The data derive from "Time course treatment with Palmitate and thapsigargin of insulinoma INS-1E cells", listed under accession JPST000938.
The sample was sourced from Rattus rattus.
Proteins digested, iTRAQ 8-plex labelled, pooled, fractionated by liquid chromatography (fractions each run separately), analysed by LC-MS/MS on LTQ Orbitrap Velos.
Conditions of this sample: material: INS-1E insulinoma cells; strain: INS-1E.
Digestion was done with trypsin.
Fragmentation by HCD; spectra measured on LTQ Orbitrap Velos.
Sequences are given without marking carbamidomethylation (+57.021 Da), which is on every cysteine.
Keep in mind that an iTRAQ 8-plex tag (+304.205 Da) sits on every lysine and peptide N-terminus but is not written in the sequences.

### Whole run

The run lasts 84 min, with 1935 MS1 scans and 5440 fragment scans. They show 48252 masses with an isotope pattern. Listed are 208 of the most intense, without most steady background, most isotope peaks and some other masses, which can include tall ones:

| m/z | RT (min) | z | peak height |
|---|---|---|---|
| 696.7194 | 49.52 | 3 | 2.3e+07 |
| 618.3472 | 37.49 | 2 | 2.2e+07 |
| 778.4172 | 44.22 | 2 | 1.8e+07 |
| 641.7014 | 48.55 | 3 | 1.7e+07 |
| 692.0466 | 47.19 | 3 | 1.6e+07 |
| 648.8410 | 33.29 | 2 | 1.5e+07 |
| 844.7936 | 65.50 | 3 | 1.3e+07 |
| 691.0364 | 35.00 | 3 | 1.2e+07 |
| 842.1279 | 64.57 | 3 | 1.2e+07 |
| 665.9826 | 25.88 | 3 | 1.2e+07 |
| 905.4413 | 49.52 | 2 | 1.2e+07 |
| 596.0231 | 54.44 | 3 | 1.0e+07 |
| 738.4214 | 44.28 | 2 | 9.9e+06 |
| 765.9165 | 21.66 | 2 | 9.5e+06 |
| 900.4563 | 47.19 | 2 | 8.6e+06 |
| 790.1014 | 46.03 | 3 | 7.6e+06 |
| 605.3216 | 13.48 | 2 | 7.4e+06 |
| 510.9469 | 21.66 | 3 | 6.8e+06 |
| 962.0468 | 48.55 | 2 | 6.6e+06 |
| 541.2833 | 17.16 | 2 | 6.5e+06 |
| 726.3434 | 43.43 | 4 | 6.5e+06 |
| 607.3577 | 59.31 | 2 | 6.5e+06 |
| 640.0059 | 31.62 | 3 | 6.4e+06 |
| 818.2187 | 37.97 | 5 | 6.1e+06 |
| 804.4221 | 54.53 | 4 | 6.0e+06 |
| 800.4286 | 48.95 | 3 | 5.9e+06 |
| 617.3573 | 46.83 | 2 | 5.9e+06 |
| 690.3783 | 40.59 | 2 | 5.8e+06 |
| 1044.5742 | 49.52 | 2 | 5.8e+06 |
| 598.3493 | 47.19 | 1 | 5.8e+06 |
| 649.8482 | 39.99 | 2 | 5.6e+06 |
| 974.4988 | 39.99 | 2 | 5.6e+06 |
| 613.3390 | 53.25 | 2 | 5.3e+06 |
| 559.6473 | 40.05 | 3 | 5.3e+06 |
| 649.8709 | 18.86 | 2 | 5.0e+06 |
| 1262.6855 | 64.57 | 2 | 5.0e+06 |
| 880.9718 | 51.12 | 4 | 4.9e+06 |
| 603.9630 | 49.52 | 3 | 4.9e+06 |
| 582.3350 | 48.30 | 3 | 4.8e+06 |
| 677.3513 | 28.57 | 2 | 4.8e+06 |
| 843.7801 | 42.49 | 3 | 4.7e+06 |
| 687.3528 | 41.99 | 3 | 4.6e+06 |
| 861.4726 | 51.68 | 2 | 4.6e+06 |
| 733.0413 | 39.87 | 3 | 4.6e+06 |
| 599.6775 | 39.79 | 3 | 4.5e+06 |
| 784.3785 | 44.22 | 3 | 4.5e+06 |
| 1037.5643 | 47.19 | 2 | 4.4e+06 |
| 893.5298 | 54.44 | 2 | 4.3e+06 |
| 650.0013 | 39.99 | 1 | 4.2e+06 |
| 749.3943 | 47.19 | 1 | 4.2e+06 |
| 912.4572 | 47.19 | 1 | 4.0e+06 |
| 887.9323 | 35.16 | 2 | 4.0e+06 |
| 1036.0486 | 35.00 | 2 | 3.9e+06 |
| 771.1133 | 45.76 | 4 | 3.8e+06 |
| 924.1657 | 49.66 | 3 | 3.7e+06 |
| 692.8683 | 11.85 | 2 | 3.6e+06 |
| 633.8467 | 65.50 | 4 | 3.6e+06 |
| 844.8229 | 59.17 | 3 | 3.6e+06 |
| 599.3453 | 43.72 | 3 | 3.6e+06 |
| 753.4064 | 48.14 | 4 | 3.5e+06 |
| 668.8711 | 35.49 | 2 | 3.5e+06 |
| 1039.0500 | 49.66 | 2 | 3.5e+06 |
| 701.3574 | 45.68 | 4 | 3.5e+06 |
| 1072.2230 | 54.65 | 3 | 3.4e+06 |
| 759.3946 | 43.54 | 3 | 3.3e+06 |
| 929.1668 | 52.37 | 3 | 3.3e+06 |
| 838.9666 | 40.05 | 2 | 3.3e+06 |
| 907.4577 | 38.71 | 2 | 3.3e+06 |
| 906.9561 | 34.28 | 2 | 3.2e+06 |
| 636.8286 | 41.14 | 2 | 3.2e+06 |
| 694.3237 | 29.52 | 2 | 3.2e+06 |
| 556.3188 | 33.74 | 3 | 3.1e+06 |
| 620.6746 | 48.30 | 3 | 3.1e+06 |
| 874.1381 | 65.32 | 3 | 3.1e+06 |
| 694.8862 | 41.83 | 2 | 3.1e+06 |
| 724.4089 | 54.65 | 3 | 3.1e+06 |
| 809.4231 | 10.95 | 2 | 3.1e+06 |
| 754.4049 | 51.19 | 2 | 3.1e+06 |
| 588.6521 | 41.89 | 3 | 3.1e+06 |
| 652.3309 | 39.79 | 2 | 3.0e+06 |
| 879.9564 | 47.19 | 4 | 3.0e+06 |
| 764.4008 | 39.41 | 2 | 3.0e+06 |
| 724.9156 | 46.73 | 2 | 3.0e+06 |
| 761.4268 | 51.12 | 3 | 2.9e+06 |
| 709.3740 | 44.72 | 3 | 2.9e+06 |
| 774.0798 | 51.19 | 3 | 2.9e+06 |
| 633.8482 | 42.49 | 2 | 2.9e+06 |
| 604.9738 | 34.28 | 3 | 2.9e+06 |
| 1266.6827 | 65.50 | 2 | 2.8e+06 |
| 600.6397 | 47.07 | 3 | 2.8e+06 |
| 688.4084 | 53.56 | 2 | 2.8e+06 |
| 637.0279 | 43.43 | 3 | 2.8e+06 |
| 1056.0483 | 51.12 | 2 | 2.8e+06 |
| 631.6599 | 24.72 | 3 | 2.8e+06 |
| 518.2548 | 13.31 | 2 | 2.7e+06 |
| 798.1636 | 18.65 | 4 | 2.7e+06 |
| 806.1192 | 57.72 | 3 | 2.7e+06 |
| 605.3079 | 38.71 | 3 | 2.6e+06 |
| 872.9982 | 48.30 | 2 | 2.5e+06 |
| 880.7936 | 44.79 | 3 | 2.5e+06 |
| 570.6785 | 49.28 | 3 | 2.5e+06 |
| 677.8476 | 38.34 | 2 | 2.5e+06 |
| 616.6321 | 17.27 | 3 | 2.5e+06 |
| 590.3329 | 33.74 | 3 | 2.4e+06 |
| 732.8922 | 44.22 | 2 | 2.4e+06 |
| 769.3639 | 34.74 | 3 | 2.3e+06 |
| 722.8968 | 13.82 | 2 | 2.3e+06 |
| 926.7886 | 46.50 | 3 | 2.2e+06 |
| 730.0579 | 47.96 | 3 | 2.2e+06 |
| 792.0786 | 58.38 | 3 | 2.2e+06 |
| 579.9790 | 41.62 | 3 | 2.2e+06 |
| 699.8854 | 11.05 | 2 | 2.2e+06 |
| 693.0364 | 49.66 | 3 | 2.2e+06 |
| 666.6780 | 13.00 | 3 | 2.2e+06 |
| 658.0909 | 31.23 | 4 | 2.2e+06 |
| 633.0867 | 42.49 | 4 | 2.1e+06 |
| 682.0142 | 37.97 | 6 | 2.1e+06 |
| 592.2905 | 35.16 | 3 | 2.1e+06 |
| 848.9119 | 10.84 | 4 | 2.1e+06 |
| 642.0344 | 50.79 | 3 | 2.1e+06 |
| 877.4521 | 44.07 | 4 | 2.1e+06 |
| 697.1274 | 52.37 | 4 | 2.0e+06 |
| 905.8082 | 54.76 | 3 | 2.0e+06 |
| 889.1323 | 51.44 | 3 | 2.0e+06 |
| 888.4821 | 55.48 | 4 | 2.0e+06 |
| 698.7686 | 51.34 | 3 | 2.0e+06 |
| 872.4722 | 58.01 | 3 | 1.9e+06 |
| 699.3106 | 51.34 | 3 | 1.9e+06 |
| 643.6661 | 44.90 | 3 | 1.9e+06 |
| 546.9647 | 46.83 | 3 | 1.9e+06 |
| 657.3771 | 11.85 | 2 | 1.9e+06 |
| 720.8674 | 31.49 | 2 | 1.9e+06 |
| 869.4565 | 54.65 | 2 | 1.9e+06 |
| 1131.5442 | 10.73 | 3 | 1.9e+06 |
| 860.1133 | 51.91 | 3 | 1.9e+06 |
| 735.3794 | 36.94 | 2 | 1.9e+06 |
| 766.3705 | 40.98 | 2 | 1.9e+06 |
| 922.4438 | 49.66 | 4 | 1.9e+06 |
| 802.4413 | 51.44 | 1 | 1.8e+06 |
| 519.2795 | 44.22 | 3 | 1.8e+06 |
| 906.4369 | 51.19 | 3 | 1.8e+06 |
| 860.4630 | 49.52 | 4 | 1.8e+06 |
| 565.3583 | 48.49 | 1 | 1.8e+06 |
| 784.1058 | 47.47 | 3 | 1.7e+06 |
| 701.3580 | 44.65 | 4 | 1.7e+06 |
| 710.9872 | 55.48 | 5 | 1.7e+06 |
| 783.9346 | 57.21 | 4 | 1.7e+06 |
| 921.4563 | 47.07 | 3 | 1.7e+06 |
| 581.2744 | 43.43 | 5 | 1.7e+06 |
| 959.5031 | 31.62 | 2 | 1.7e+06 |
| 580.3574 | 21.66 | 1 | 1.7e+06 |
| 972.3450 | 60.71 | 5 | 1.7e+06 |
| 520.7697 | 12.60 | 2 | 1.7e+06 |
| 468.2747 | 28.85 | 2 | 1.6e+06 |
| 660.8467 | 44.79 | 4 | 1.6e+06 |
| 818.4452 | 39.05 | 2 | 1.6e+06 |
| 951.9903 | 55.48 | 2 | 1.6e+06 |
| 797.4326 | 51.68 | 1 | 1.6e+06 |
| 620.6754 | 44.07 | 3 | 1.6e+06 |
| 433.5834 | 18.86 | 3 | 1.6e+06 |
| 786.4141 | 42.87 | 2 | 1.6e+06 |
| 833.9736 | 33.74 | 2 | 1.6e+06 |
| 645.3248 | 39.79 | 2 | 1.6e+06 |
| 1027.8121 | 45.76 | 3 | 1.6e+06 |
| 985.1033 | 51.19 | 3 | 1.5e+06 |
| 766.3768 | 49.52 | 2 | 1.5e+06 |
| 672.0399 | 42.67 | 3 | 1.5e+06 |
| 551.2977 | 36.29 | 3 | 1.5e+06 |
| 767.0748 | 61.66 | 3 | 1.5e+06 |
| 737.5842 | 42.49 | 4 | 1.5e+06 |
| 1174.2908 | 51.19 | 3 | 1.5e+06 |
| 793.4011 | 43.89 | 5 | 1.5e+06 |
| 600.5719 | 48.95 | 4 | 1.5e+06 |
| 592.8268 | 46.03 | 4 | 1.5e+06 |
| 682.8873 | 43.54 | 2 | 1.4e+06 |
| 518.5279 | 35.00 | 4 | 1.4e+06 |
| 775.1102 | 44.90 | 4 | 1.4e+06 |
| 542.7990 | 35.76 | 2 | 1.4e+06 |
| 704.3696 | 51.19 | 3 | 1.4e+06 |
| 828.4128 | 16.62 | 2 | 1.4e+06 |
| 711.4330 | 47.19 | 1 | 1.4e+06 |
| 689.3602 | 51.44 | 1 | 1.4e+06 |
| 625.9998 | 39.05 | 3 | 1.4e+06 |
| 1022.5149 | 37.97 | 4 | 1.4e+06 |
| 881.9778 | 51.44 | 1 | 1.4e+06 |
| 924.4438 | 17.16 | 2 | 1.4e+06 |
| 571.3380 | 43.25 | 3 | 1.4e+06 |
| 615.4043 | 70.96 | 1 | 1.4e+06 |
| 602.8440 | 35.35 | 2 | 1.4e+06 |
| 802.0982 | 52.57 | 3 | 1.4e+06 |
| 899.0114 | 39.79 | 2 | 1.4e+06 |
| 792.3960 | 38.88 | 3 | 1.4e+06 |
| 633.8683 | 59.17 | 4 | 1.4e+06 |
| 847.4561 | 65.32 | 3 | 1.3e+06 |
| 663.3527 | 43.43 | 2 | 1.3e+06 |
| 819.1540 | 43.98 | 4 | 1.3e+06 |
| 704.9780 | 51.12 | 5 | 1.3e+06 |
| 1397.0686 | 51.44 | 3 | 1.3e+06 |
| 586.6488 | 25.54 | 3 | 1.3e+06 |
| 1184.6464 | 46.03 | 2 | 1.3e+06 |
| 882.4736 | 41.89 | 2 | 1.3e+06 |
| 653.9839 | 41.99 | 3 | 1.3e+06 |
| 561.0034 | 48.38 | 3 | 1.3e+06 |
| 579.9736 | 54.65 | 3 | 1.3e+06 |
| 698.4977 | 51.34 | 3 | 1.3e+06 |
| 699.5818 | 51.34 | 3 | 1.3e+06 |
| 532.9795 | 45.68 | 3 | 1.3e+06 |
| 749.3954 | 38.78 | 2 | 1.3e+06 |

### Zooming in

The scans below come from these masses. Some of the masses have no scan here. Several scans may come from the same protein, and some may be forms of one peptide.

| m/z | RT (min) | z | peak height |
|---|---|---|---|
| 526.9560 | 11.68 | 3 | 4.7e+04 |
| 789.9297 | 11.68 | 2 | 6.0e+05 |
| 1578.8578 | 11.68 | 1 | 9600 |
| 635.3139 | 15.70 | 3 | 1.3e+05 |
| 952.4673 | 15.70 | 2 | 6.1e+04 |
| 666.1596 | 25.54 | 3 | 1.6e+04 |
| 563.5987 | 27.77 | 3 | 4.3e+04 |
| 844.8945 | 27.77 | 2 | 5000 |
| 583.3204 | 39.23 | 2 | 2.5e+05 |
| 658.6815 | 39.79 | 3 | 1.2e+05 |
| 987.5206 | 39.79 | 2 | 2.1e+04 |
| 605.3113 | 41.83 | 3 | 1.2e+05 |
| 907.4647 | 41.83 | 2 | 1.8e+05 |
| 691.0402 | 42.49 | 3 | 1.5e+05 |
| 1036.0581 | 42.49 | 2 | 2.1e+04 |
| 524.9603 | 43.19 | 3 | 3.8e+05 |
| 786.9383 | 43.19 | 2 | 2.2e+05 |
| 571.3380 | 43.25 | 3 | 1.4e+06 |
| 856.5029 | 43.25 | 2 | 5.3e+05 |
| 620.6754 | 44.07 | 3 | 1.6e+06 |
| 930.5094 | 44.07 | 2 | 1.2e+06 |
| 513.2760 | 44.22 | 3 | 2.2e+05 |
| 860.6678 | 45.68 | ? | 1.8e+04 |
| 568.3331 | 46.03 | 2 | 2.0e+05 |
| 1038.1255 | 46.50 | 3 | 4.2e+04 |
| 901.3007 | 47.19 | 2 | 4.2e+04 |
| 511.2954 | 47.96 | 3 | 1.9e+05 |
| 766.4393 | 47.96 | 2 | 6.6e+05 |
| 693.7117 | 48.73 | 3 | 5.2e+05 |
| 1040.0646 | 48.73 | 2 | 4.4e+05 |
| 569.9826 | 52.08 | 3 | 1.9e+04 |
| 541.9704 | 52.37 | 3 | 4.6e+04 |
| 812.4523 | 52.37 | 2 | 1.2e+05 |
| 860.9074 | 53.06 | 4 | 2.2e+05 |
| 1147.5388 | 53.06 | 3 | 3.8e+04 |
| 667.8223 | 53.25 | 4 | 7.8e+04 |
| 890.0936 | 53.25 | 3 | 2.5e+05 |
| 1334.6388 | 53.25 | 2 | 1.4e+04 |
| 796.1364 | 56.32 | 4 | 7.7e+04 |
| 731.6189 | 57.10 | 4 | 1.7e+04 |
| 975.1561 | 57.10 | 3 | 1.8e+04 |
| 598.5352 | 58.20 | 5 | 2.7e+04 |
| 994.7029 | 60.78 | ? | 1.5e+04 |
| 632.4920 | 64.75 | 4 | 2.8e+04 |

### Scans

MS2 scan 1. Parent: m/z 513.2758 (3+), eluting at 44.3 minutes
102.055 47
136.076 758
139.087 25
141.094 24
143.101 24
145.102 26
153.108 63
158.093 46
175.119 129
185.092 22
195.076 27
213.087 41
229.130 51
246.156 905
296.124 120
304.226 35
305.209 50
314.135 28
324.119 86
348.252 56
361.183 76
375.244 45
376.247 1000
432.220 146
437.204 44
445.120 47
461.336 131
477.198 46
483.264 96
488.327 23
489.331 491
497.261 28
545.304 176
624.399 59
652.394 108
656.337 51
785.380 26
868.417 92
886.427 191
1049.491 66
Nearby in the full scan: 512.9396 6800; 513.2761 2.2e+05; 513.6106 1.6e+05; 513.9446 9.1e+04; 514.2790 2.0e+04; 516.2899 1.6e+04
Labelled peaks: 175.119 [y1 +R], 246.156 [y2 +A], 361.183 [y3 +D], 432.220 [y4 +A], 545.304 [y5 +L], 886.427 [y8 +ET[Dehydrated]E], 1049.491 [y9 +Y], 376.247 [b1 +A], 489.331 [b2 +L], 652.394 [b3 +Y], 158.093 [y1-NH3], 229.130 [y2-NH3], 656.337 [y6-H2O], 868.417 [y8-H2O], 348.252 [a1], 461.336 [a2], 624.399 [a3], 185.092 [internal ET[Dehydrated]-CO], 195.076 [internal ET[Dehydrated]-H2O], 213.087 [internal ET[Dehydrated]], 102.055 [imm E], 136.076 [imm Y], 305.209 [tag ion]
Suggested sequence: ALYET[Dehydrated]ELADAR (confidence 40%); or ALYETE[Dehydrated]LADAR (confidence 30%); or ALYE[Dehydrated]TELADAR (confidence 20%)
These differ only in where the modification sits.

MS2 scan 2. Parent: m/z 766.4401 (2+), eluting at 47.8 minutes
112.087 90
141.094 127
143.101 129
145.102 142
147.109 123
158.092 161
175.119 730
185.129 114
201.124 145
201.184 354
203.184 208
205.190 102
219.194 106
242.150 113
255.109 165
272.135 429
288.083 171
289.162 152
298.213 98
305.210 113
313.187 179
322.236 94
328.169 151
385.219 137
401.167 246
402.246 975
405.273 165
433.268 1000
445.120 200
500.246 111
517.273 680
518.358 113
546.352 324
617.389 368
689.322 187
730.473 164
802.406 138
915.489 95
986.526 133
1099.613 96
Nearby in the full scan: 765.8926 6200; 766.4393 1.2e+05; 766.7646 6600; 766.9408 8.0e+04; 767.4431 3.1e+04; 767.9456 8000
Labelled peaks: 175.119 [y1 +R], 289.162 [y2 +N], 402.246 [y3 +I], 517.273 [y4 +D], 689.322 [y6 +GD], 802.406 [y7 +I], 915.489 [y8 +L], 986.526 [y9 +A], 1099.613 [y10 +L], 433.268 [b1 +Q], 546.352 [b2 +L], 617.389 [b3 +A], 730.473 [b4 +L], 158.092 [y1-NH3], 272.135 [y2-NH3], 385.219 [y3-NH3], 500.246 [y4-NH3], 405.273 [a1], 518.358 [a2], 185.129 [internal LA], 288.083 [internal GDD], 298.213 [internal LAL], 401.167 [internal IGDD], 112.087 [imm R-NH3], 305.210 [tag ion]
Suggested sequence: QLALIGDDINR (confidence 99%)

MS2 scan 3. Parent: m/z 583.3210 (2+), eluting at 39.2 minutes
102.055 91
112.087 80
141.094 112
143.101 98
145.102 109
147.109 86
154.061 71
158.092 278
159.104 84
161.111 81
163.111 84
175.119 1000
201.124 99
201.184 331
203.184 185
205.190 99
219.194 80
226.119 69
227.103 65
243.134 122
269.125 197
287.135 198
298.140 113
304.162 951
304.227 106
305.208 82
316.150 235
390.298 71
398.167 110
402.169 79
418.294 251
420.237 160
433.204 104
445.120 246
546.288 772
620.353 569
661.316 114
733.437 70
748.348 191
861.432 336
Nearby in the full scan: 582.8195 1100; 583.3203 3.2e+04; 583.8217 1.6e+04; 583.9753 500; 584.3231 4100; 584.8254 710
Labelled peaks: 175.119 [y1 +R], 304.162 [y2 +E], 433.204 [y3 +E], 546.288 [y4 +L], 661.316 [y5 +D], 748.348 [y6 +S], 418.294 [b1 +I], 620.353 [b3 +SD], 733.437 [b4 +L], 158.092 [y1-NH3], 287.135 [y2-NH3], 390.298 [a1], 243.134 [internal LE], 298.140 [internal SDL-H2O], 316.150 [internal SDL], 102.055 [imm E], 112.087 [imm R-NH3], 305.208 [tag ion]
Suggested sequence: ISDLEER (confidence 85%); or LSDLEER (confidence 5%); or LSDIEER (confidence 5%)
The I/L forms fit the peaks equally well.

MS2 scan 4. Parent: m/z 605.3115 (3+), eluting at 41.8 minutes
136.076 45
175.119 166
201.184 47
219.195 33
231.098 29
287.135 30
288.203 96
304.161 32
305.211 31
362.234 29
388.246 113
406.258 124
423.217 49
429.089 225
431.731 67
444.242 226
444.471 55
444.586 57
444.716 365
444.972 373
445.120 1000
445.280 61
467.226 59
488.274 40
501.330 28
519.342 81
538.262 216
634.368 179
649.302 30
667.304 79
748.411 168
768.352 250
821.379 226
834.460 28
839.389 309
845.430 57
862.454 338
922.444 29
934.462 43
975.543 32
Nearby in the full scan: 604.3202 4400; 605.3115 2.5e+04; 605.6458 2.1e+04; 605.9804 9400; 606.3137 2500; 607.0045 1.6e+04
Labelled peaks: 175.119 [y1 +R], 304.161 [y2 +E], 467.226 [y3 +Y], 538.262 [y4 +A], 667.304 [y5 +E], 768.352 [y6 +T], 839.389 [y7 +A], 406.258 [b1 +T], 519.342 [b2 +L], 634.368 [b3 +D], 748.411 [b4 +N], 862.454 [b5 +N], 975.543 [b6 +L], 287.135 [y2-NH3], 649.302 [y5-H2O], 821.379 [y7-H2O], 934.462 [y8-H2O], 501.330 [b2-H2O], 845.430 [b5-NH3], 834.460 [a5], 231.098 [internal TE], 136.076 [imm Y], 305.211 [tag ion]
Suggested sequence: TLDNNLATEAYER (confidence 99%)

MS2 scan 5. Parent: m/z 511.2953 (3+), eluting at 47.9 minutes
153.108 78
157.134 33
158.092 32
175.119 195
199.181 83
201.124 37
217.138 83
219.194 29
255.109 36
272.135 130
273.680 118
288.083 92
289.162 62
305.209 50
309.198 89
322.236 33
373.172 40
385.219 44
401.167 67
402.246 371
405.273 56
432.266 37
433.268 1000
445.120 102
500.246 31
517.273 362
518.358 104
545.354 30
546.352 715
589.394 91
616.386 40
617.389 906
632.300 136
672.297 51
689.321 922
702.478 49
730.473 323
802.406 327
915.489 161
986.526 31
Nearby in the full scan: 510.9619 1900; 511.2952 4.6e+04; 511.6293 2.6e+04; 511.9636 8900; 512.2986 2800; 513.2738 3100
Same neutral mass as scan 2, at another charge and at about the same time. The peaks in common include that scan's y1, y2, y3, y4, y6, y7, y8 and y9.
Labelled peaks: 175.119 [y1 +R], 289.162 [y2 +N], 402.246 [y3 +I], 517.273 [y4 +D], 632.300 [y5 +D], 689.321 [y6 +G], 802.406 [y7 +I], 915.489 [y8 +L], 986.526 [y9 +A], 433.268 [b1 +Q], 546.352 [b2 +L], 617.389 [b3 +A], 730.473 [b4 +L], 158.092 [y1-NH3], 272.135 [y2-NH3], 385.219 [y3-NH3], 500.246 [y4-NH3], 672.297 [y6-NH3], 405.273 [a1], 518.358 [a2], 589.394 [a3], 702.478 [a4], 288.083 [internal GDD], 401.167 [internal IGDD], 305.209 [tag ion]
Suggested sequence: QLALIGDDINR (confidence 99%)

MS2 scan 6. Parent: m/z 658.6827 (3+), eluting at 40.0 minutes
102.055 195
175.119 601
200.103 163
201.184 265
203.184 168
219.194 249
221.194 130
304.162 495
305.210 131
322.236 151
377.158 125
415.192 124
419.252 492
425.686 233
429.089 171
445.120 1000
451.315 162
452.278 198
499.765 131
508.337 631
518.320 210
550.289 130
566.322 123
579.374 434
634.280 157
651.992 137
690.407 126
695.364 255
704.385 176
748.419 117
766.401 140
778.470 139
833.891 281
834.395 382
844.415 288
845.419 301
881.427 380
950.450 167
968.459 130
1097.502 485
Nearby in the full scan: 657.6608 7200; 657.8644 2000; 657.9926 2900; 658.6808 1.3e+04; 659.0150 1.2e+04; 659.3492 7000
Labelled peaks: 451.315 [y1 +K], 508.337 [y2 +G], 579.374 [y3 +A], 778.470 [y5 +AQ], 452.278 [b1 +F], 566.322 [b2 +N], 695.364 [b3 +E], 766.401 [b4 +A], 881.427 [b5 +D], 968.459 [b6 +S], 1097.502 [b7 +E], 690.407 [y4-NH3], 950.450 [b6-H2O], 102.055 [imm E], 305.210 [tag ion]
Suggested sequence: FNEADSEVAQAGK (confidence 99%)

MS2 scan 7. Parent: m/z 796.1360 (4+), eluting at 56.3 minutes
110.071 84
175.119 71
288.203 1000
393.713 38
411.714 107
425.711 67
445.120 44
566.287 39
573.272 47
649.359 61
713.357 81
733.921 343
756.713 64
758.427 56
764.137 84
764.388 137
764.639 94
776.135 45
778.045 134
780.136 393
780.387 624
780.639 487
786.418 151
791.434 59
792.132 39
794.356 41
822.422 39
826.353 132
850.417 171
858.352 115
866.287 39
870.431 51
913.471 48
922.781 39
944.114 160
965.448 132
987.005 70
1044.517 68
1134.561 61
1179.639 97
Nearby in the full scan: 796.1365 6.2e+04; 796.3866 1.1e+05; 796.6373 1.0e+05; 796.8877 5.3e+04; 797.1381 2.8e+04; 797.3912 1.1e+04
Labelled peaks: 175.119 [y1 +R], 288.203 [y2 +L], 733.921 [y12^2], 791.434 [y13^2 +D], 913.471 [y15^2 +ED], 987.005 [y16^2 +F], 778.045 [y19^3 +PM[Oxidation]D], 566.287 [b2 +NM[Oxidation]], 713.357 [b3 +F], 850.417 [b4 +H], 425.711 [b4^2], 858.352 [b11^2], 965.448 [b21^3], 649.359 [b3-CH4SO], 786.418 [b4-CH4SO], 822.422 [a4], 780.136 [precursor-CH4SO^4], 110.071 [imm H], 780.387 [precursor-CH4SO^4+i], 780.639 [precursor-CH4SO^4+2i]
Suggested sequence: NM[Oxidation]FHPM[Oxidation]DFEDDPLVLNEIREDLR (confidence 90%)

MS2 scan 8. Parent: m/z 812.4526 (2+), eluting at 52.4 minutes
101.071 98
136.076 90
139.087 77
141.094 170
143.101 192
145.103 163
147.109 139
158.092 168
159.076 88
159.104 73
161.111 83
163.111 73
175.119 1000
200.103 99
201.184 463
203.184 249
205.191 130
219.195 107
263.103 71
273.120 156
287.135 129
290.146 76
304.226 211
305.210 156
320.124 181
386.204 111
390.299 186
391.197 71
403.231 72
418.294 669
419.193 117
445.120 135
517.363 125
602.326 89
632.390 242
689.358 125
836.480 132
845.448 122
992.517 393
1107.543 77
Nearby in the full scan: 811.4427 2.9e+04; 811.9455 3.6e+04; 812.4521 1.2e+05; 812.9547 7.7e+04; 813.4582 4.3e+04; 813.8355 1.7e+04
Labelled peaks: 175.119 [y1 +R], 290.146 [y2 +D], 403.231 [y3 +L], 602.326 [y5 +AQ], 689.358 [y6 +S], 845.448 [y8 +GV], 992.517 [y9 +F], 1107.543 [y10 +D], 418.294 [b1 +L], 517.363 [b2 +V], 632.390 [b3 +D], 836.480 [b5 +FG], 158.092 [y1-NH3], 273.120 [y2-NH3], 386.204 [y3-NH3], 390.299 [a1], 159.076 [internal SA], 200.103 [internal AQ], 263.103 [internal DF], 287.135 [internal SAQ], 320.124 [internal DFG], 391.197 [internal FGVS], 419.193 [internal VDFG], 101.071 [imm Q], 305.210 [tag ion]
Suggested sequence: LVDFGVSAQLDR (confidence 99%)

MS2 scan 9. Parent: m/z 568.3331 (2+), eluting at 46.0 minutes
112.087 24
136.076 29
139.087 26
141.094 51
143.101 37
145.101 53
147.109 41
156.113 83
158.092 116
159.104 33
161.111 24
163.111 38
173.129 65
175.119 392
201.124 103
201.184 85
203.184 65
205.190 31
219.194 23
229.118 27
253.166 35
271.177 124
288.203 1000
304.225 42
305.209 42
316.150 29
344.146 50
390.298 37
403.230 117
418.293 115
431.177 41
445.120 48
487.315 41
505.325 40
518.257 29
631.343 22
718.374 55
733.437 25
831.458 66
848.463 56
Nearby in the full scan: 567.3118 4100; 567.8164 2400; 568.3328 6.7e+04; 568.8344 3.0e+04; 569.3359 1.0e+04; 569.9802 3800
Labelled peaks: 175.119 [y1 +R], 288.203 [y2 +L], 403.230 [y3 +D], 518.257 [y4 +D], 631.343 [y5 +L], 718.374 [y6 +S], 418.293 [b1 +I], 505.325 [b2 +S], 733.437 [b4 +LD], 848.463 [b5 +D], 158.092 [y1-NH3], 271.177 [y2-NH3], 487.315 [b2-H2O], 390.298 [a1], 173.129 [internal SL-CO], 201.124 [internal SL], 229.118 [internal LD], 316.150 [internal SLD], 344.146 [internal LDD], 431.177 [internal SLDD], 112.087 [imm R-NH3], 305.209 [tag ion]
Suggested sequence: ISLDDLR (confidence 55%); or ISIDDIR (confidence 15%); or LSLDDIR (confidence 15%); or ISLDDIR (confidence 15%)
The I/L forms fit the peaks equally well.

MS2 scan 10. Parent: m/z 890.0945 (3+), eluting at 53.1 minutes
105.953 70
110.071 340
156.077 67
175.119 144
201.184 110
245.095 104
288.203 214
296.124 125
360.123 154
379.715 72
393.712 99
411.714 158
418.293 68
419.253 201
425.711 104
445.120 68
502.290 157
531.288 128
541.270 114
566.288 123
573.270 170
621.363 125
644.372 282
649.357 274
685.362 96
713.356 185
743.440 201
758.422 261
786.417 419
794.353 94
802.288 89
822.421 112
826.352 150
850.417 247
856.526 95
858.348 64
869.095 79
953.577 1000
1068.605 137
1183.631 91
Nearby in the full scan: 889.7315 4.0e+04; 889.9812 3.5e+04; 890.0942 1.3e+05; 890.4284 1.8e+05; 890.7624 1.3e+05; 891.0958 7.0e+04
Against scan 7, the neutral mass is about 513.25 Da lighter. Shared peaks include that scan's b2, b3, b4, b4^2, b11^2, y1 and y2.
Labelled peaks: 175.119 [y1 +R], 288.203 [y2 +I], 531.288 [y4 +NE], 644.372 [y5 +L], 743.440 [y6 +V], 856.526 [y7 +L], 953.577 [y8 +P], 1068.605 [y9 +D], 1183.631 [y10 +D], 419.253 [b1 +N], 566.288 [b2 +M[Oxidation]], 713.356 [b3 +F], 850.417 [b4 +H], 425.711 [b4^2], 858.348 [b11^2], 502.290 [b2-CH4SO], 649.357 [b3-CH4SO], 786.417 [b4-CH4SO], 685.362 [a3], 822.421 [a4], 245.095 [internal PM[Oxidation]], 360.123 [internal PM[Oxidation]D], 110.071 [imm H]
Suggested sequence: NM[Oxidation]FHPM[Oxidation]DFEDDPLVLNEIR (confidence 99%)

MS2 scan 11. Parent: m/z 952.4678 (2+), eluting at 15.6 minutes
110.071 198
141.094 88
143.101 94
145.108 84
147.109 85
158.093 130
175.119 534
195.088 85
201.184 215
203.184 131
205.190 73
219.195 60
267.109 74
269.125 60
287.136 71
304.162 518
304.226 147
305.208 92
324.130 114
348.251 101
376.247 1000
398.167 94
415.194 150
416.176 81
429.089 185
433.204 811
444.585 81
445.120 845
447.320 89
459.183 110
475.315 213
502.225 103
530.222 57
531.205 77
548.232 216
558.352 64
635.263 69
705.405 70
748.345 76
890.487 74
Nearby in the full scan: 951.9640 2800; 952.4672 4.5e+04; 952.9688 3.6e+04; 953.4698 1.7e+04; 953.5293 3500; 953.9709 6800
Labelled peaks: 175.119 [y1 +R], 304.162 [y2 +E], 433.204 [y3 +E], 548.232 [y4 +N[Deamidated]], 635.263 [y5 +S], 748.345 [y6 +L], 376.247 [b1 +A], 475.315 [b2 +V], 705.405 [b4 +TE], 890.487 [b6 +QG], 158.093 [y1-NH3], 287.136 [y2-NH3], 415.194 [y3-H2O], 416.176 [y3-NH3], 530.222 [y4-H2O], 531.205 [y4-NH3], 558.352 [b3-H2O], 348.251 [a1], 447.320 [a2], 195.088 [internal GH], 267.109 [internal HE], 324.130 [internal GHE], 110.071 [imm H], 305.208 [tag ion]
Suggested sequence: AVTEQGHELSN[Deamidated]EER (confidence 99%)

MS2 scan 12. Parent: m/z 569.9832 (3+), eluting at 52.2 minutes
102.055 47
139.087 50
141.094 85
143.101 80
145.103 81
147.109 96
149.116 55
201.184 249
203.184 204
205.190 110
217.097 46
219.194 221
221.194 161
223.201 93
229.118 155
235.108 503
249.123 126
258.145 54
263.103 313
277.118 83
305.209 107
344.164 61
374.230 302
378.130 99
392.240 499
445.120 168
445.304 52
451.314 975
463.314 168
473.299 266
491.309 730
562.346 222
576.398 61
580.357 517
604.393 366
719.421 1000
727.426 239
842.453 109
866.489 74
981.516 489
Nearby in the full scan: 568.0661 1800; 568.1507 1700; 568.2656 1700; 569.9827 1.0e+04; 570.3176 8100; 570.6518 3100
Labelled peaks: 451.314 [y1 +K], 580.357 [y2 +E], 727.426 [y3 +F], 842.453 [y4 +D], 392.240 [b1 +S], 491.309 [b2 +V], 604.393 [b3 +L], 719.421 [b4 +D], 866.489 [b5 +F], 981.516 [b6 +D], 562.346 [y2-H2O], 473.299 [b2-H2O], 463.314 [a2], 576.398 [a3], 229.118 [internal LD], 235.108 [internal DF-CO], 249.123 [internal FE-CO], 263.103 [internal DF], 277.118 [internal FE], 378.130 [internal DFD], 102.055 [imm E], 305.209 [tag ion]
Suggested sequence: SVLDFDFEK (confidence 99%)

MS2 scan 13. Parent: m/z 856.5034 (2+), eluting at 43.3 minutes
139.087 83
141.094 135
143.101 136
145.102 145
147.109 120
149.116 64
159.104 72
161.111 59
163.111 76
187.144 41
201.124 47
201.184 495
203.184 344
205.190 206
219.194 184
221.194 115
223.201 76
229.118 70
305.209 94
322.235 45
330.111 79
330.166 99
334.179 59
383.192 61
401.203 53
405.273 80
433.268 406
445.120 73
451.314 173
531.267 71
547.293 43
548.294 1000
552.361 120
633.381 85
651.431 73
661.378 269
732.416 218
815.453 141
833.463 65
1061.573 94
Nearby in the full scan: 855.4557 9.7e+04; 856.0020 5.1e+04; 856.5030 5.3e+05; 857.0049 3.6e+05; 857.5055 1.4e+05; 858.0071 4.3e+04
Labelled peaks: 451.314 [y1 +K], 552.361 [y2 +T], 651.431 [y3 +V], 433.268 [b1 +Q], 548.294 [b2 +D], 661.378 [b3 +L], 732.416 [b4 +A], 833.463 [b5 +T], 1061.573 [b7 +LD], 531.267 [b2-NH3], 815.453 [b5-H2O], 405.273 [a1], 633.381 [a3], 201.124 [internal VT], 229.118 [internal DL], 330.166 [internal TLD], 401.203 [internal DLAT], 305.209 [tag ion]
Suggested sequence: QDLATLDVTK (confidence 99%)

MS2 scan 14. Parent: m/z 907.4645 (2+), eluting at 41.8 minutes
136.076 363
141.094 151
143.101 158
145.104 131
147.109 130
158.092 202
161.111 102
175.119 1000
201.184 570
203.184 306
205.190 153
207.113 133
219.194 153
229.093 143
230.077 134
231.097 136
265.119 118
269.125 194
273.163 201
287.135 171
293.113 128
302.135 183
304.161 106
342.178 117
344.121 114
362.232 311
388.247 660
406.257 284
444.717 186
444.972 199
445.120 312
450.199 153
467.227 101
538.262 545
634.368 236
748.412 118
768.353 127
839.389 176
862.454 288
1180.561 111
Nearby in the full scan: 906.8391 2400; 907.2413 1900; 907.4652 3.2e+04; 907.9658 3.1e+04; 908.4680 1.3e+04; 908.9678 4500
Same neutral mass as scan 4, in a different charge state and at about the same time. The peaks in common include that scan's b4, b5, y1, y2, y3, y4, y6 and y7.
Labelled peaks: 175.119 [y1 +R], 304.161 [y2 +E], 467.227 [y3 +Y], 538.262 [y4 +A], 768.353 [y6 +TE], 839.389 [y7 +A], 1180.561 [y10 +NNL], 406.257 [b1 +T], 634.368 [b3 +LD], 748.412 [b4 +N], 862.454 [b5 +N], 158.092 [y1-NH3], 287.135 [y2-NH3], 450.199 [y3-NH3], 229.093 [internal NN], 230.077 [internal DN], 231.097 [internal TE], 265.119 [internal YE-CO], 293.113 [internal YE], 302.135 [internal ATE], 342.178 [internal NNL], 344.121 [internal DNN], 136.076 [imm Y]
Suggested sequence: TLDNNLATEAYER (confidence 99%)

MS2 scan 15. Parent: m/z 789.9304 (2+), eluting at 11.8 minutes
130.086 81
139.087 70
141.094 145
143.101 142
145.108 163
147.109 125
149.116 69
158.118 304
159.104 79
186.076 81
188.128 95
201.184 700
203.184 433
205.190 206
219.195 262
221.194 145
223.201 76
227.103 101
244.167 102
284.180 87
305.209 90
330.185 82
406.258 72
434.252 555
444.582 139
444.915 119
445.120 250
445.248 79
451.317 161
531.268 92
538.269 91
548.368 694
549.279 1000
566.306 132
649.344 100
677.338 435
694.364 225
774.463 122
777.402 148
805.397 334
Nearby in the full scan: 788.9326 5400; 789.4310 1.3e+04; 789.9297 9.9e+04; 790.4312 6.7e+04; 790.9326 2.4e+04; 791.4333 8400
Labelled peaks: 451.317 [y1 +K], 548.368 [y2 +P], 774.463 [y4 +PE], 434.252 [b1 +E], 549.279 [b2 +D], 677.338 [b3 +Q], 805.397 [b4 +Q], 531.268 [b2-H2O], 406.258 [a1], 649.344 [a3], 777.402 [a4], 227.103 [internal PE], 305.209 [tag ion]
Suggested sequence: EDQQPEPK (confidence 99%)

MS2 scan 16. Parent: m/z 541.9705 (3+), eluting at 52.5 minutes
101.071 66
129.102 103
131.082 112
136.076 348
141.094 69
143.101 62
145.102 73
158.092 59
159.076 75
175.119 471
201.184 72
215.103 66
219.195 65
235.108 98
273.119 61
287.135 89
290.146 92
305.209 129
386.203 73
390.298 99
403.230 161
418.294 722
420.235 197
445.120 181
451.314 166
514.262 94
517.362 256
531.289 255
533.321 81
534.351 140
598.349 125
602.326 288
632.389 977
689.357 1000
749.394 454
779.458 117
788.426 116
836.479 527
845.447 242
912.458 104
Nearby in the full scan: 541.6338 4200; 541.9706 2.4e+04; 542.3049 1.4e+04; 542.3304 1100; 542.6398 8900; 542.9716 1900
Same neutral mass as scan 8, in a different charge state and at about the same time. Shared peaks include scan 8's b3, b5, y1, y2, y3, y5, y6 and y8.
Labelled peaks: 175.119 [y1 +R], 290.146 [y2 +D], 403.230 [y3 +L], 531.289 [y4 +Q], 602.326 [y5 +A], 689.357 [y6 +S], 788.426 [y7 +V], 845.447 [y8 +G], 418.294 [b1 +L], 517.362 [b2 +V], 632.389 [b3 +D], 779.458 [b4 +F], 836.479 [b5 +G], 158.092 [y1-NH3], 273.119 [y2-NH3], 386.203 [y3-NH3], 514.262 [y4-NH3], 390.298 [a1], 131.082 [internal SA-CO], 159.076 [internal SA], 215.103 [internal VD], 287.135 [internal SAQ], 101.071 [imm Q], 305.209 [tag ion]
Suggested sequence: LVDFGVSAQLDR (confidence 99%)

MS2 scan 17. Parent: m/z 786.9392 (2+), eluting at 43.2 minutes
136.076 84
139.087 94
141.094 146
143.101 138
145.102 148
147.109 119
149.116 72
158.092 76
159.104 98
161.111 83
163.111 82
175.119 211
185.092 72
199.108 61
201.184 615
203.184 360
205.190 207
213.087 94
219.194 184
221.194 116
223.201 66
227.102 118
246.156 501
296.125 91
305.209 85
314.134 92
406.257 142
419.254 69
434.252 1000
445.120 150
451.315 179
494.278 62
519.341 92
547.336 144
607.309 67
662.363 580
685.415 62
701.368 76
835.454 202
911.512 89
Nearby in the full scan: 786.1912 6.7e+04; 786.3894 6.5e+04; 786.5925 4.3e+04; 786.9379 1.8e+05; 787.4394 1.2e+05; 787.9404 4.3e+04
Labelled peaks: 451.315 [y1 +K], 685.415 [y3 +SF], 911.512 [y5 +PE], 434.252 [b1 +E], 547.336 [b2 +I], 662.363 [b3 +D], 406.257 [a1], 519.341 [a2], 296.125 [internal PES-H2O], 314.134 [internal PES], 305.209 [tag ion]
Suggested sequence: EIDPESFK (confidence 99%)

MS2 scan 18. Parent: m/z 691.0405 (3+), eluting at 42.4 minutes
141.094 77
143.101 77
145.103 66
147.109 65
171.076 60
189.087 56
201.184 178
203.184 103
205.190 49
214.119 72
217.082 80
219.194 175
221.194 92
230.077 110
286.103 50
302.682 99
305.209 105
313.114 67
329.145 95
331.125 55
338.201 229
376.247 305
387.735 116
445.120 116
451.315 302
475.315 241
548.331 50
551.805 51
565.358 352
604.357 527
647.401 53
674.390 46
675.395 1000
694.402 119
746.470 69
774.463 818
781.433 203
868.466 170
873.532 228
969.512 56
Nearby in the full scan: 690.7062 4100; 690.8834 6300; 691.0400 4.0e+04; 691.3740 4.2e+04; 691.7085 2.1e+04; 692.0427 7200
Labelled peaks: 451.315 [y1 +K], 565.358 [y2 +N], 694.402 [y3 +E], 781.433 [y4 +S], 868.466 [y5 +S], 969.512 [y6 +T], 376.247 [b1 +A], 475.315 [b2 +V], 604.357 [b3 +E], 675.395 [b4 +A], 774.463 [b5 +V], 873.532 [b6 +V], 548.331 [y2-NH3], 647.401 [a4], 746.470 [a5], 171.076 [internal TS-H2O], 189.087 [internal TS], 214.119 [internal VN], 217.082 [internal DT], 230.077 [internal ND], 313.114 [internal NDT-H2O], 329.145 [internal VND], 331.125 [internal NDT], 305.209 [tag ion]
Suggested sequence: AVEAVVNDTSSENK (confidence 99%)

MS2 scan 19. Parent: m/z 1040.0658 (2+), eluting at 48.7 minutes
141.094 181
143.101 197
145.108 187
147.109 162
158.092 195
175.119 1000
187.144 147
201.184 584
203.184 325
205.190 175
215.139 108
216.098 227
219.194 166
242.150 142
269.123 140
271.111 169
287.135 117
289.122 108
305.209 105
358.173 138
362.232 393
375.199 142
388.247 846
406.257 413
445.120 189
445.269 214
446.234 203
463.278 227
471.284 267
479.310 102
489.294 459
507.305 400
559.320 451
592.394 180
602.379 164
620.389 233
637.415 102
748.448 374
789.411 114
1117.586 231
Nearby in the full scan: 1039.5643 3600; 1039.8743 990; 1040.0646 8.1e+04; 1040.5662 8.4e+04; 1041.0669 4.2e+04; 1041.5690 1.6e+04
Labelled peaks: 175.119 [y1 +R], 375.199 [y3 +AE], 446.234 [y4 +A], 559.320 [y5 +L], 789.411 [y7 +TE], 1117.586 [y10 +TLN], 406.257 [b1 +T], 507.305 [b2 +T], 620.389 [b3 +L], 748.448 [b4 +Q], 158.092 [y1-NH3], 287.135 [y2-NH3], 358.173 [y3-NH3], 489.294 [b2-H2O], 602.379 [b3-H2O], 479.310 [a2], 592.394 [a3], 187.144 [internal TL-CO], 215.139 [internal TL], 216.098 [internal NT], 242.150 [internal LQ], 305.209 [tag ion]
Suggested sequence: TTLQVDTLNTELAAER (confidence 99%)

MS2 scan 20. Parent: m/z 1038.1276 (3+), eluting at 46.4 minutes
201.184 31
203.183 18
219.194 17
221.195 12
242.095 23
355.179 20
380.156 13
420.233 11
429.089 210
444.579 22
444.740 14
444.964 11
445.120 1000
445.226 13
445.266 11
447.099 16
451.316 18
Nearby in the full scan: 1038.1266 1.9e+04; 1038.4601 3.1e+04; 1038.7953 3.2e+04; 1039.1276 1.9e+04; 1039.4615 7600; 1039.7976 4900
Labelled peaks: no assignments
Suggested sequence: no confident match

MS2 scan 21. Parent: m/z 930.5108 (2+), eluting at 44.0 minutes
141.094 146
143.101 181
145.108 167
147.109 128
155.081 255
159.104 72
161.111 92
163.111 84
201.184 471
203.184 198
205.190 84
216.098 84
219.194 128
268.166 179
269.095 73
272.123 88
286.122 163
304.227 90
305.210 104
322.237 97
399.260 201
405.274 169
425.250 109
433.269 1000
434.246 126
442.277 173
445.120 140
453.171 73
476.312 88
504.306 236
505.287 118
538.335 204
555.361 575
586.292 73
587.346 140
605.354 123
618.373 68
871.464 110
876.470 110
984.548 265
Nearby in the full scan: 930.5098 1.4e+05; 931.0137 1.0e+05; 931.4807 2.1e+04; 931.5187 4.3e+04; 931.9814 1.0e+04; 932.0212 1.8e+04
Labelled peaks: 399.260 [y4], 555.361 [y5 +R], 984.548 [y9], 433.269 [b1 +Q], 504.306 [b2 +A], 605.354 [b3 +T], 876.470 [b6 +VGD], 538.335 [y5-NH3], 587.346 [b3-H2O], 405.274 [a1], 476.312 [a2], 155.081 [internal PG], 216.098 [internal NT], 268.166 [internal PGL], 272.123 [internal VGD], 305.210 [tag ion]
Suggested sequence: QATVGDVNTDRPGLL (confidence 90%)

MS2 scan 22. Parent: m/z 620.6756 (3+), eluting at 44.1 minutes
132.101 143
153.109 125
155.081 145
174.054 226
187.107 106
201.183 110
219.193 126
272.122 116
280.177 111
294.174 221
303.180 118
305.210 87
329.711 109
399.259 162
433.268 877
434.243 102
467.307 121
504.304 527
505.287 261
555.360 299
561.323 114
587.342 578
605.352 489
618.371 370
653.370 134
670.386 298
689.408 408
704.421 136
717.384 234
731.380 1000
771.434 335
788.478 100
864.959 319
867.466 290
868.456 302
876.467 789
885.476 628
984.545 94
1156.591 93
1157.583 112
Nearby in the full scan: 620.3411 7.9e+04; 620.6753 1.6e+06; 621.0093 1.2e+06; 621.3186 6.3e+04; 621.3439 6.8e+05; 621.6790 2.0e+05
The same neutral mass as scan 21, in a different charge state and at about the same time. Recurring here: that scan's b1, b2, b3, b6, y4, y5 and y9.
Labelled peaks: 132.101 [y1 +L], 399.259 [y4 +PGL], 555.360 [y5 +R], 670.386 [y6 +D], 771.434 [y7 +T], 885.476 [y8 +N], 984.545 [y9 +V], 1156.591 [y11 +GD], 433.268 [b1 +Q], 504.304 [b2 +A], 605.352 [b3 +T], 704.421 [b4 +V], 876.467 [b6 +GD], 731.380 [b11^2], 864.959 [b14^2 +PGL], 867.466 [y8-H2O], 868.456 [y8-NH3], 587.342 [b3-H2O], 155.081 [internal PG], 272.122 [internal VGD], 305.210 [tag ion], 1157.583 [y11+i]
Suggested sequence: QATVGDVNTDRPGLL (confidence 99%)

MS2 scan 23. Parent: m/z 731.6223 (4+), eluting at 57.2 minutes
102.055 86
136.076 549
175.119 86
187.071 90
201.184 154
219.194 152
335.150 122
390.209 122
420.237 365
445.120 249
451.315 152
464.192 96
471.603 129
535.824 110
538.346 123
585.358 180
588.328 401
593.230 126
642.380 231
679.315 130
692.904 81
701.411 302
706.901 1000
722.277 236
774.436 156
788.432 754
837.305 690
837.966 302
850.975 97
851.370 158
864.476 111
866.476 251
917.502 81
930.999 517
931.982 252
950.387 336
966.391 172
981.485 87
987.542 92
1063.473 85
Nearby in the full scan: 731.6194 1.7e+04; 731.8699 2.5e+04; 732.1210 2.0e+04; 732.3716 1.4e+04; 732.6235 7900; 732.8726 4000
Labelled peaks: 175.119 [y1 +R], 335.150 [y2 +C], 464.192 [y3 +E], 593.230 [y4 +E], 722.277 [y5 +E], 837.305 [y6 +D], 950.387 [y7 +I], 1063.473 [y8 +L], 535.824 [b4^2], 585.358 [b5^2 +V], 642.380 [b6^2 +N], 706.901 [b7^2 +E], 788.432 [b8^2 +Y], 837.966 [b9^2 +V], 866.476 [b10^2 +G], 930.999 [b11^2 +E], 987.542 [b12^2 +L], 187.071 [internal GE], 102.055 [imm E], 136.076 [imm Y]
Suggested sequence: KGEFVNEYVGELIDEEECR (confidence 99%)

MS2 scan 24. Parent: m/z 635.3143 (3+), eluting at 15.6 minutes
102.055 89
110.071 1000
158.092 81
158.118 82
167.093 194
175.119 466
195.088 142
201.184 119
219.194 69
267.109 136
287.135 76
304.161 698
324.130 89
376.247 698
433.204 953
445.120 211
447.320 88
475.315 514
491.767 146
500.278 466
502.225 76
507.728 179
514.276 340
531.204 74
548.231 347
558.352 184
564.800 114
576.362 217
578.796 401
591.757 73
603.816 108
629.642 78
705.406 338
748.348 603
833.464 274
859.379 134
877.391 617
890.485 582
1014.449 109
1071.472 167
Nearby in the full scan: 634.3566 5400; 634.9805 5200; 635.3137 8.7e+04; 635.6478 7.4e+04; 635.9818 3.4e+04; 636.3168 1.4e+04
Same neutral mass as scan 11, in a different charge state and at about the same time. Shared peaks include scan 11's b2, b4, b6, y1, y2, y3, y4 and y6.
Labelled peaks: 175.119 [y1 +R], 304.161 [y2 +E], 433.204 [y3 +E], 548.231 [y4 +N[Deamidated]], 748.348 [y6 +LS], 877.391 [y7 +E], 1014.449 [y8 +H], 507.728 [y8^2], 1071.472 [y9 +G], 376.247 [b1 +A], 475.315 [b2 +V], 576.362 [b3 +T], 705.406 [b4 +E], 833.464 [b5 +Q], 890.485 [b6 +G], 514.276 [b7^2 +H], 578.796 [b8^2 +E], 158.092 [y1-NH3], 287.135 [y2-NH3], 531.204 [y4-NH3], 859.379 [y7-H2O], 591.757 [y10-NH3^2], 558.352 [b3-H2O], 447.320 [a2], 629.642 [precursor-NH3^3], 167.093 [internal GH-CO], 195.088 [internal GH], 267.109 [internal HE], 324.130 [internal GHE], 102.055 [imm E], 110.071 [imm H]
Suggested sequence: AVTEQGHELSN[Deamidated]EER (confidence 99%)

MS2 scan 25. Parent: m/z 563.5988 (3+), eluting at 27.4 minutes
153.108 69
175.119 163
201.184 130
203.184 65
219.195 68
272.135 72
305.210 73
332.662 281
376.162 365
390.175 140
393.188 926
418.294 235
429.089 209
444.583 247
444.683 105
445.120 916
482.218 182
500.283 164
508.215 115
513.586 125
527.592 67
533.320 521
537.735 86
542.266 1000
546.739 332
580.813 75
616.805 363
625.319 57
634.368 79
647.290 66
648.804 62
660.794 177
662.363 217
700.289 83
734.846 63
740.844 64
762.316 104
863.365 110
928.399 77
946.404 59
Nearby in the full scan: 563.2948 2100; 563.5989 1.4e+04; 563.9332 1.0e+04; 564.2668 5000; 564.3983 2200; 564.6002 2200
Labelled peaks: 175.119 [y1 +R], 393.188 [y2 +W[Dioxidation]], 508.215 [y3 +D], 332.662 [y4^2 +R], 390.175 [y5^2 +D], 418.294 [b1 +L], 533.320 [b2 +D], 662.363 [b3 +E], 648.804 [b8^2], 376.162 [y2-NH3], 647.290 [y4-NH3], 762.316 [y5-NH3], 863.365 [y6-NH3], 634.368 [a3], 542.266 [precursor-CH4SO^3], 272.135 [internal DR], 305.210 [tag ion]
Suggested sequence: LDEM[Oxidation]TDRDW[Dioxidation]R (confidence 90%)

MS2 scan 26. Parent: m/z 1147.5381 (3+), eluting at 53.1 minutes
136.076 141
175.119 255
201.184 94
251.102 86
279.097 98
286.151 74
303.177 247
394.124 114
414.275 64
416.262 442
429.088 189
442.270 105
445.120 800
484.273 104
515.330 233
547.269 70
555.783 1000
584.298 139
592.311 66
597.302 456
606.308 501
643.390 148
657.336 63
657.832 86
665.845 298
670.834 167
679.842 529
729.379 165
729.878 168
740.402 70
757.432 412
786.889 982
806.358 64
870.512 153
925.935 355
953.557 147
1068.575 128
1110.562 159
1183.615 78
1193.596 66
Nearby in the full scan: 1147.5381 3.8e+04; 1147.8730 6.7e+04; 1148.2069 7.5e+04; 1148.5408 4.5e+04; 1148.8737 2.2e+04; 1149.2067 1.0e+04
Labelled peaks: 175.119 [y1 +R], 303.177 [y2 +Q], 416.262 [y3 +L], 515.330 [y4 +V], 643.390 [y5 +Q], 757.432 [y6 +N], 870.512 [y7 +I], 442.270 [b1 +H], 1110.562 [b6], 555.783 [b6^2], 606.308 [b7^2 +T], 679.842 [b8^2 +F], 729.379 [b9^2 +V], 786.889 [b10^2 +D], 925.935 [b12^2 +YD], 286.151 [y2-NH3], 740.402 [y6-NH3], 953.557 [y8-CH4SO], 1068.575 [y9-CH4SO], 1183.615 [y10-CH4SO], 547.269 [b6-NH3^2], 1193.596 [b7-H2O], 597.302 [b7-H2O^2], 670.834 [b8-H2O^2], 414.275 [a1], 251.102 [internal SY], 279.097 [internal YD], 394.124 [internal DYD], 136.076 [imm Y], 729.878 [b9^2+i]
Suggested sequence: HRFSYDTFVDYDVDEDDM[Oxidation]INQVLQR (confidence 99%)

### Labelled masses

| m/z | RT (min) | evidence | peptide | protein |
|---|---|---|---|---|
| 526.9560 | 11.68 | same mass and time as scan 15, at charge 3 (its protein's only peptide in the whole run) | EDQQPEPK | Smap1 (rests on one peptide) |
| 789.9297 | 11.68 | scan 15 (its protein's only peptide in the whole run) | EDQQPEPK | Smap1 (rests on one peptide) |
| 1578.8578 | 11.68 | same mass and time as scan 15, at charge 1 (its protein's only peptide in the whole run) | EDQQPEPK | Smap1 (rests on one peptide) |
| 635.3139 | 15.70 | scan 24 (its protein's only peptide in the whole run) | AVTEQGHELSN[Deamidated]EER | Ywhab (rests on one peptide) |
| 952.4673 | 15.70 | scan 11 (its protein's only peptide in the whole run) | AVTEQGHELSN[Deamidated]EER | Ywhab (rests on one peptide) |
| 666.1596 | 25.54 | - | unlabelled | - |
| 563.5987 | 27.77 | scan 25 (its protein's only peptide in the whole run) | LDEM[Oxidation]TDRDW[Dioxidation]R | Ddx23 (rests on one peptide) |
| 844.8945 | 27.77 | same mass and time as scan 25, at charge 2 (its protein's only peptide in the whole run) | LDEM[Oxidation]TDRDW[Dioxidation]R | Ddx23 (rests on one peptide) |
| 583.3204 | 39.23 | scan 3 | ISDLEER | Myh10 (or a close relative) |
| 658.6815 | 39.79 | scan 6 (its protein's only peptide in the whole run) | FNEADSEVAQAGK | Trim33 (rests on one peptide) |
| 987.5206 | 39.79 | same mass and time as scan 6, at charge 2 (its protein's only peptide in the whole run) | FNEADSEVAQAGK | Trim33 (rests on one peptide) |
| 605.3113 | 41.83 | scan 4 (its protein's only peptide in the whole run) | TLDNNLATEAYER | Cdc42bpa (rests on one peptide) |
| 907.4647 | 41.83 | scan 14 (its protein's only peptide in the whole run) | TLDNNLATEAYER | Cdc42bpa (rests on one peptide) |
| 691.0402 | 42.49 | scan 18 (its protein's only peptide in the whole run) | AVEAVVNDTSSENK | Heatr5b (rests on one peptide) |
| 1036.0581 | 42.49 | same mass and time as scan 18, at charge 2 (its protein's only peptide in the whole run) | AVEAVVNDTSSENK | Heatr5b (rests on one peptide) |
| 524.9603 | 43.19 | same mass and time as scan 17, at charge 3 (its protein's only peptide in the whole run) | EIDPESFK | Utp20 (rests on one peptide) |
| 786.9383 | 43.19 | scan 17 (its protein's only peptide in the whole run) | EIDPESFK | Utp20 (rests on one peptide) |
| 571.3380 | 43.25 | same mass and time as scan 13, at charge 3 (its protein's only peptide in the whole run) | QDLATLDVTK | Eif2s3 (or a close relative) (rests on one peptide) |
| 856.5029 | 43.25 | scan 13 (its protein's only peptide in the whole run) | QDLATLDVTK | Eif2s3 (or a close relative) (rests on one peptide) |
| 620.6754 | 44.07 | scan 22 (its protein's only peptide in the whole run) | QATVGDVNTDRPGLL | Dbi (rests on one peptide) |
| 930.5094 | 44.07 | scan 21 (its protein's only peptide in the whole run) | QATVGDVNTDRPGLL | Dbi (rests on one peptide) |
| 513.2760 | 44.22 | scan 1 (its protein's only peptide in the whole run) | ALYET[Dehydrated]ELADAR (site uncertain) | Lmnb1 (rests on one peptide) |
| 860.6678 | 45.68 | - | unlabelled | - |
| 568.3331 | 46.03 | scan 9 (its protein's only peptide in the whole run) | ISLDDLR (I or L uncertain) | Ankrd50 (rests on one peptide) |
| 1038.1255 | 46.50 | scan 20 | unlabelled | - |
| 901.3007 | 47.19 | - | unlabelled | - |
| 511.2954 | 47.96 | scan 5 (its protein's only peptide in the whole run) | QLALIGDDINR | Bak1 (rests on one peptide) |
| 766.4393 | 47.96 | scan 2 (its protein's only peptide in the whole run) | QLALIGDDINR | Bak1 (rests on one peptide) |
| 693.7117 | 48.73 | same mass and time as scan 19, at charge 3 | TTLQVDTLNTELAAER | Myh10 |
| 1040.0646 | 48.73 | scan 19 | TTLQVDTLNTELAAER | Myh10 |
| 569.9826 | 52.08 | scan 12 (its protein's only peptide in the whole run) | SVLDFDFEK | Usp39 (rests on one peptide) |
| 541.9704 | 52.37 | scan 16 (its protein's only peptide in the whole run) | LVDFGVSAQLDR | Mink1 (rests on one peptide) |
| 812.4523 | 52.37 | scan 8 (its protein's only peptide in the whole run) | LVDFGVSAQLDR | Mink1 (rests on one peptide) |
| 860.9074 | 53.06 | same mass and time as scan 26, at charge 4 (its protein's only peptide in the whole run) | HRFSYDTFVDYDVDEDDM[Oxidation]INQVLQR | Rnf114 (rests on one peptide) |
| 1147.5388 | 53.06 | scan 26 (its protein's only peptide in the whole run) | HRFSYDTFVDYDVDEDDM[Oxidation]INQVLQR | Rnf114 (rests on one peptide) |
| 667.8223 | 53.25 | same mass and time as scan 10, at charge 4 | NM[Oxidation]FHPM[Oxidation]DFEDDPLVLNEIR | Htatsf1 |
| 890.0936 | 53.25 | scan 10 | NM[Oxidation]FHPM[Oxidation]DFEDDPLVLNEIR | Htatsf1 |
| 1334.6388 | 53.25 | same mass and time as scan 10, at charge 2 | NM[Oxidation]FHPM[Oxidation]DFEDDPLVLNEIR | Htatsf1 |
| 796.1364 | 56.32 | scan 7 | NM[Oxidation]FHPM[Oxidation]DFEDDPLVLNEIREDLR | Htatsf1 |
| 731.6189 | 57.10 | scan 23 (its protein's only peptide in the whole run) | KGEFVNEYVGELIDEEECR | Nsd1 (rests on one peptide) |
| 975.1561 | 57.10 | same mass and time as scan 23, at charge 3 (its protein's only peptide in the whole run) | KGEFVNEYVGELIDEEECR | Nsd1 (rests on one peptide) |
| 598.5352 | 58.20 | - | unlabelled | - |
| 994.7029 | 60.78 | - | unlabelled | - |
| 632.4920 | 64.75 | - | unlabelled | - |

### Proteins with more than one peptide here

- Scans 3 and 19: 2 peptides of Myosin-10 (Myh10, Q9JLT0, Rattus norvegicus). These scans cover residues 1036-1042 and 1762-1777 of its 1976 residues. 1 of the peptides could also come from a close relative.
- Scans 7 and 10: 2 peptides of 17S U2 SnRNP complex component HTATSF1 (Htatsf1, A6KSQ2, Rattus norvegicus). These scans cover residues 270-292 of its 776 residues.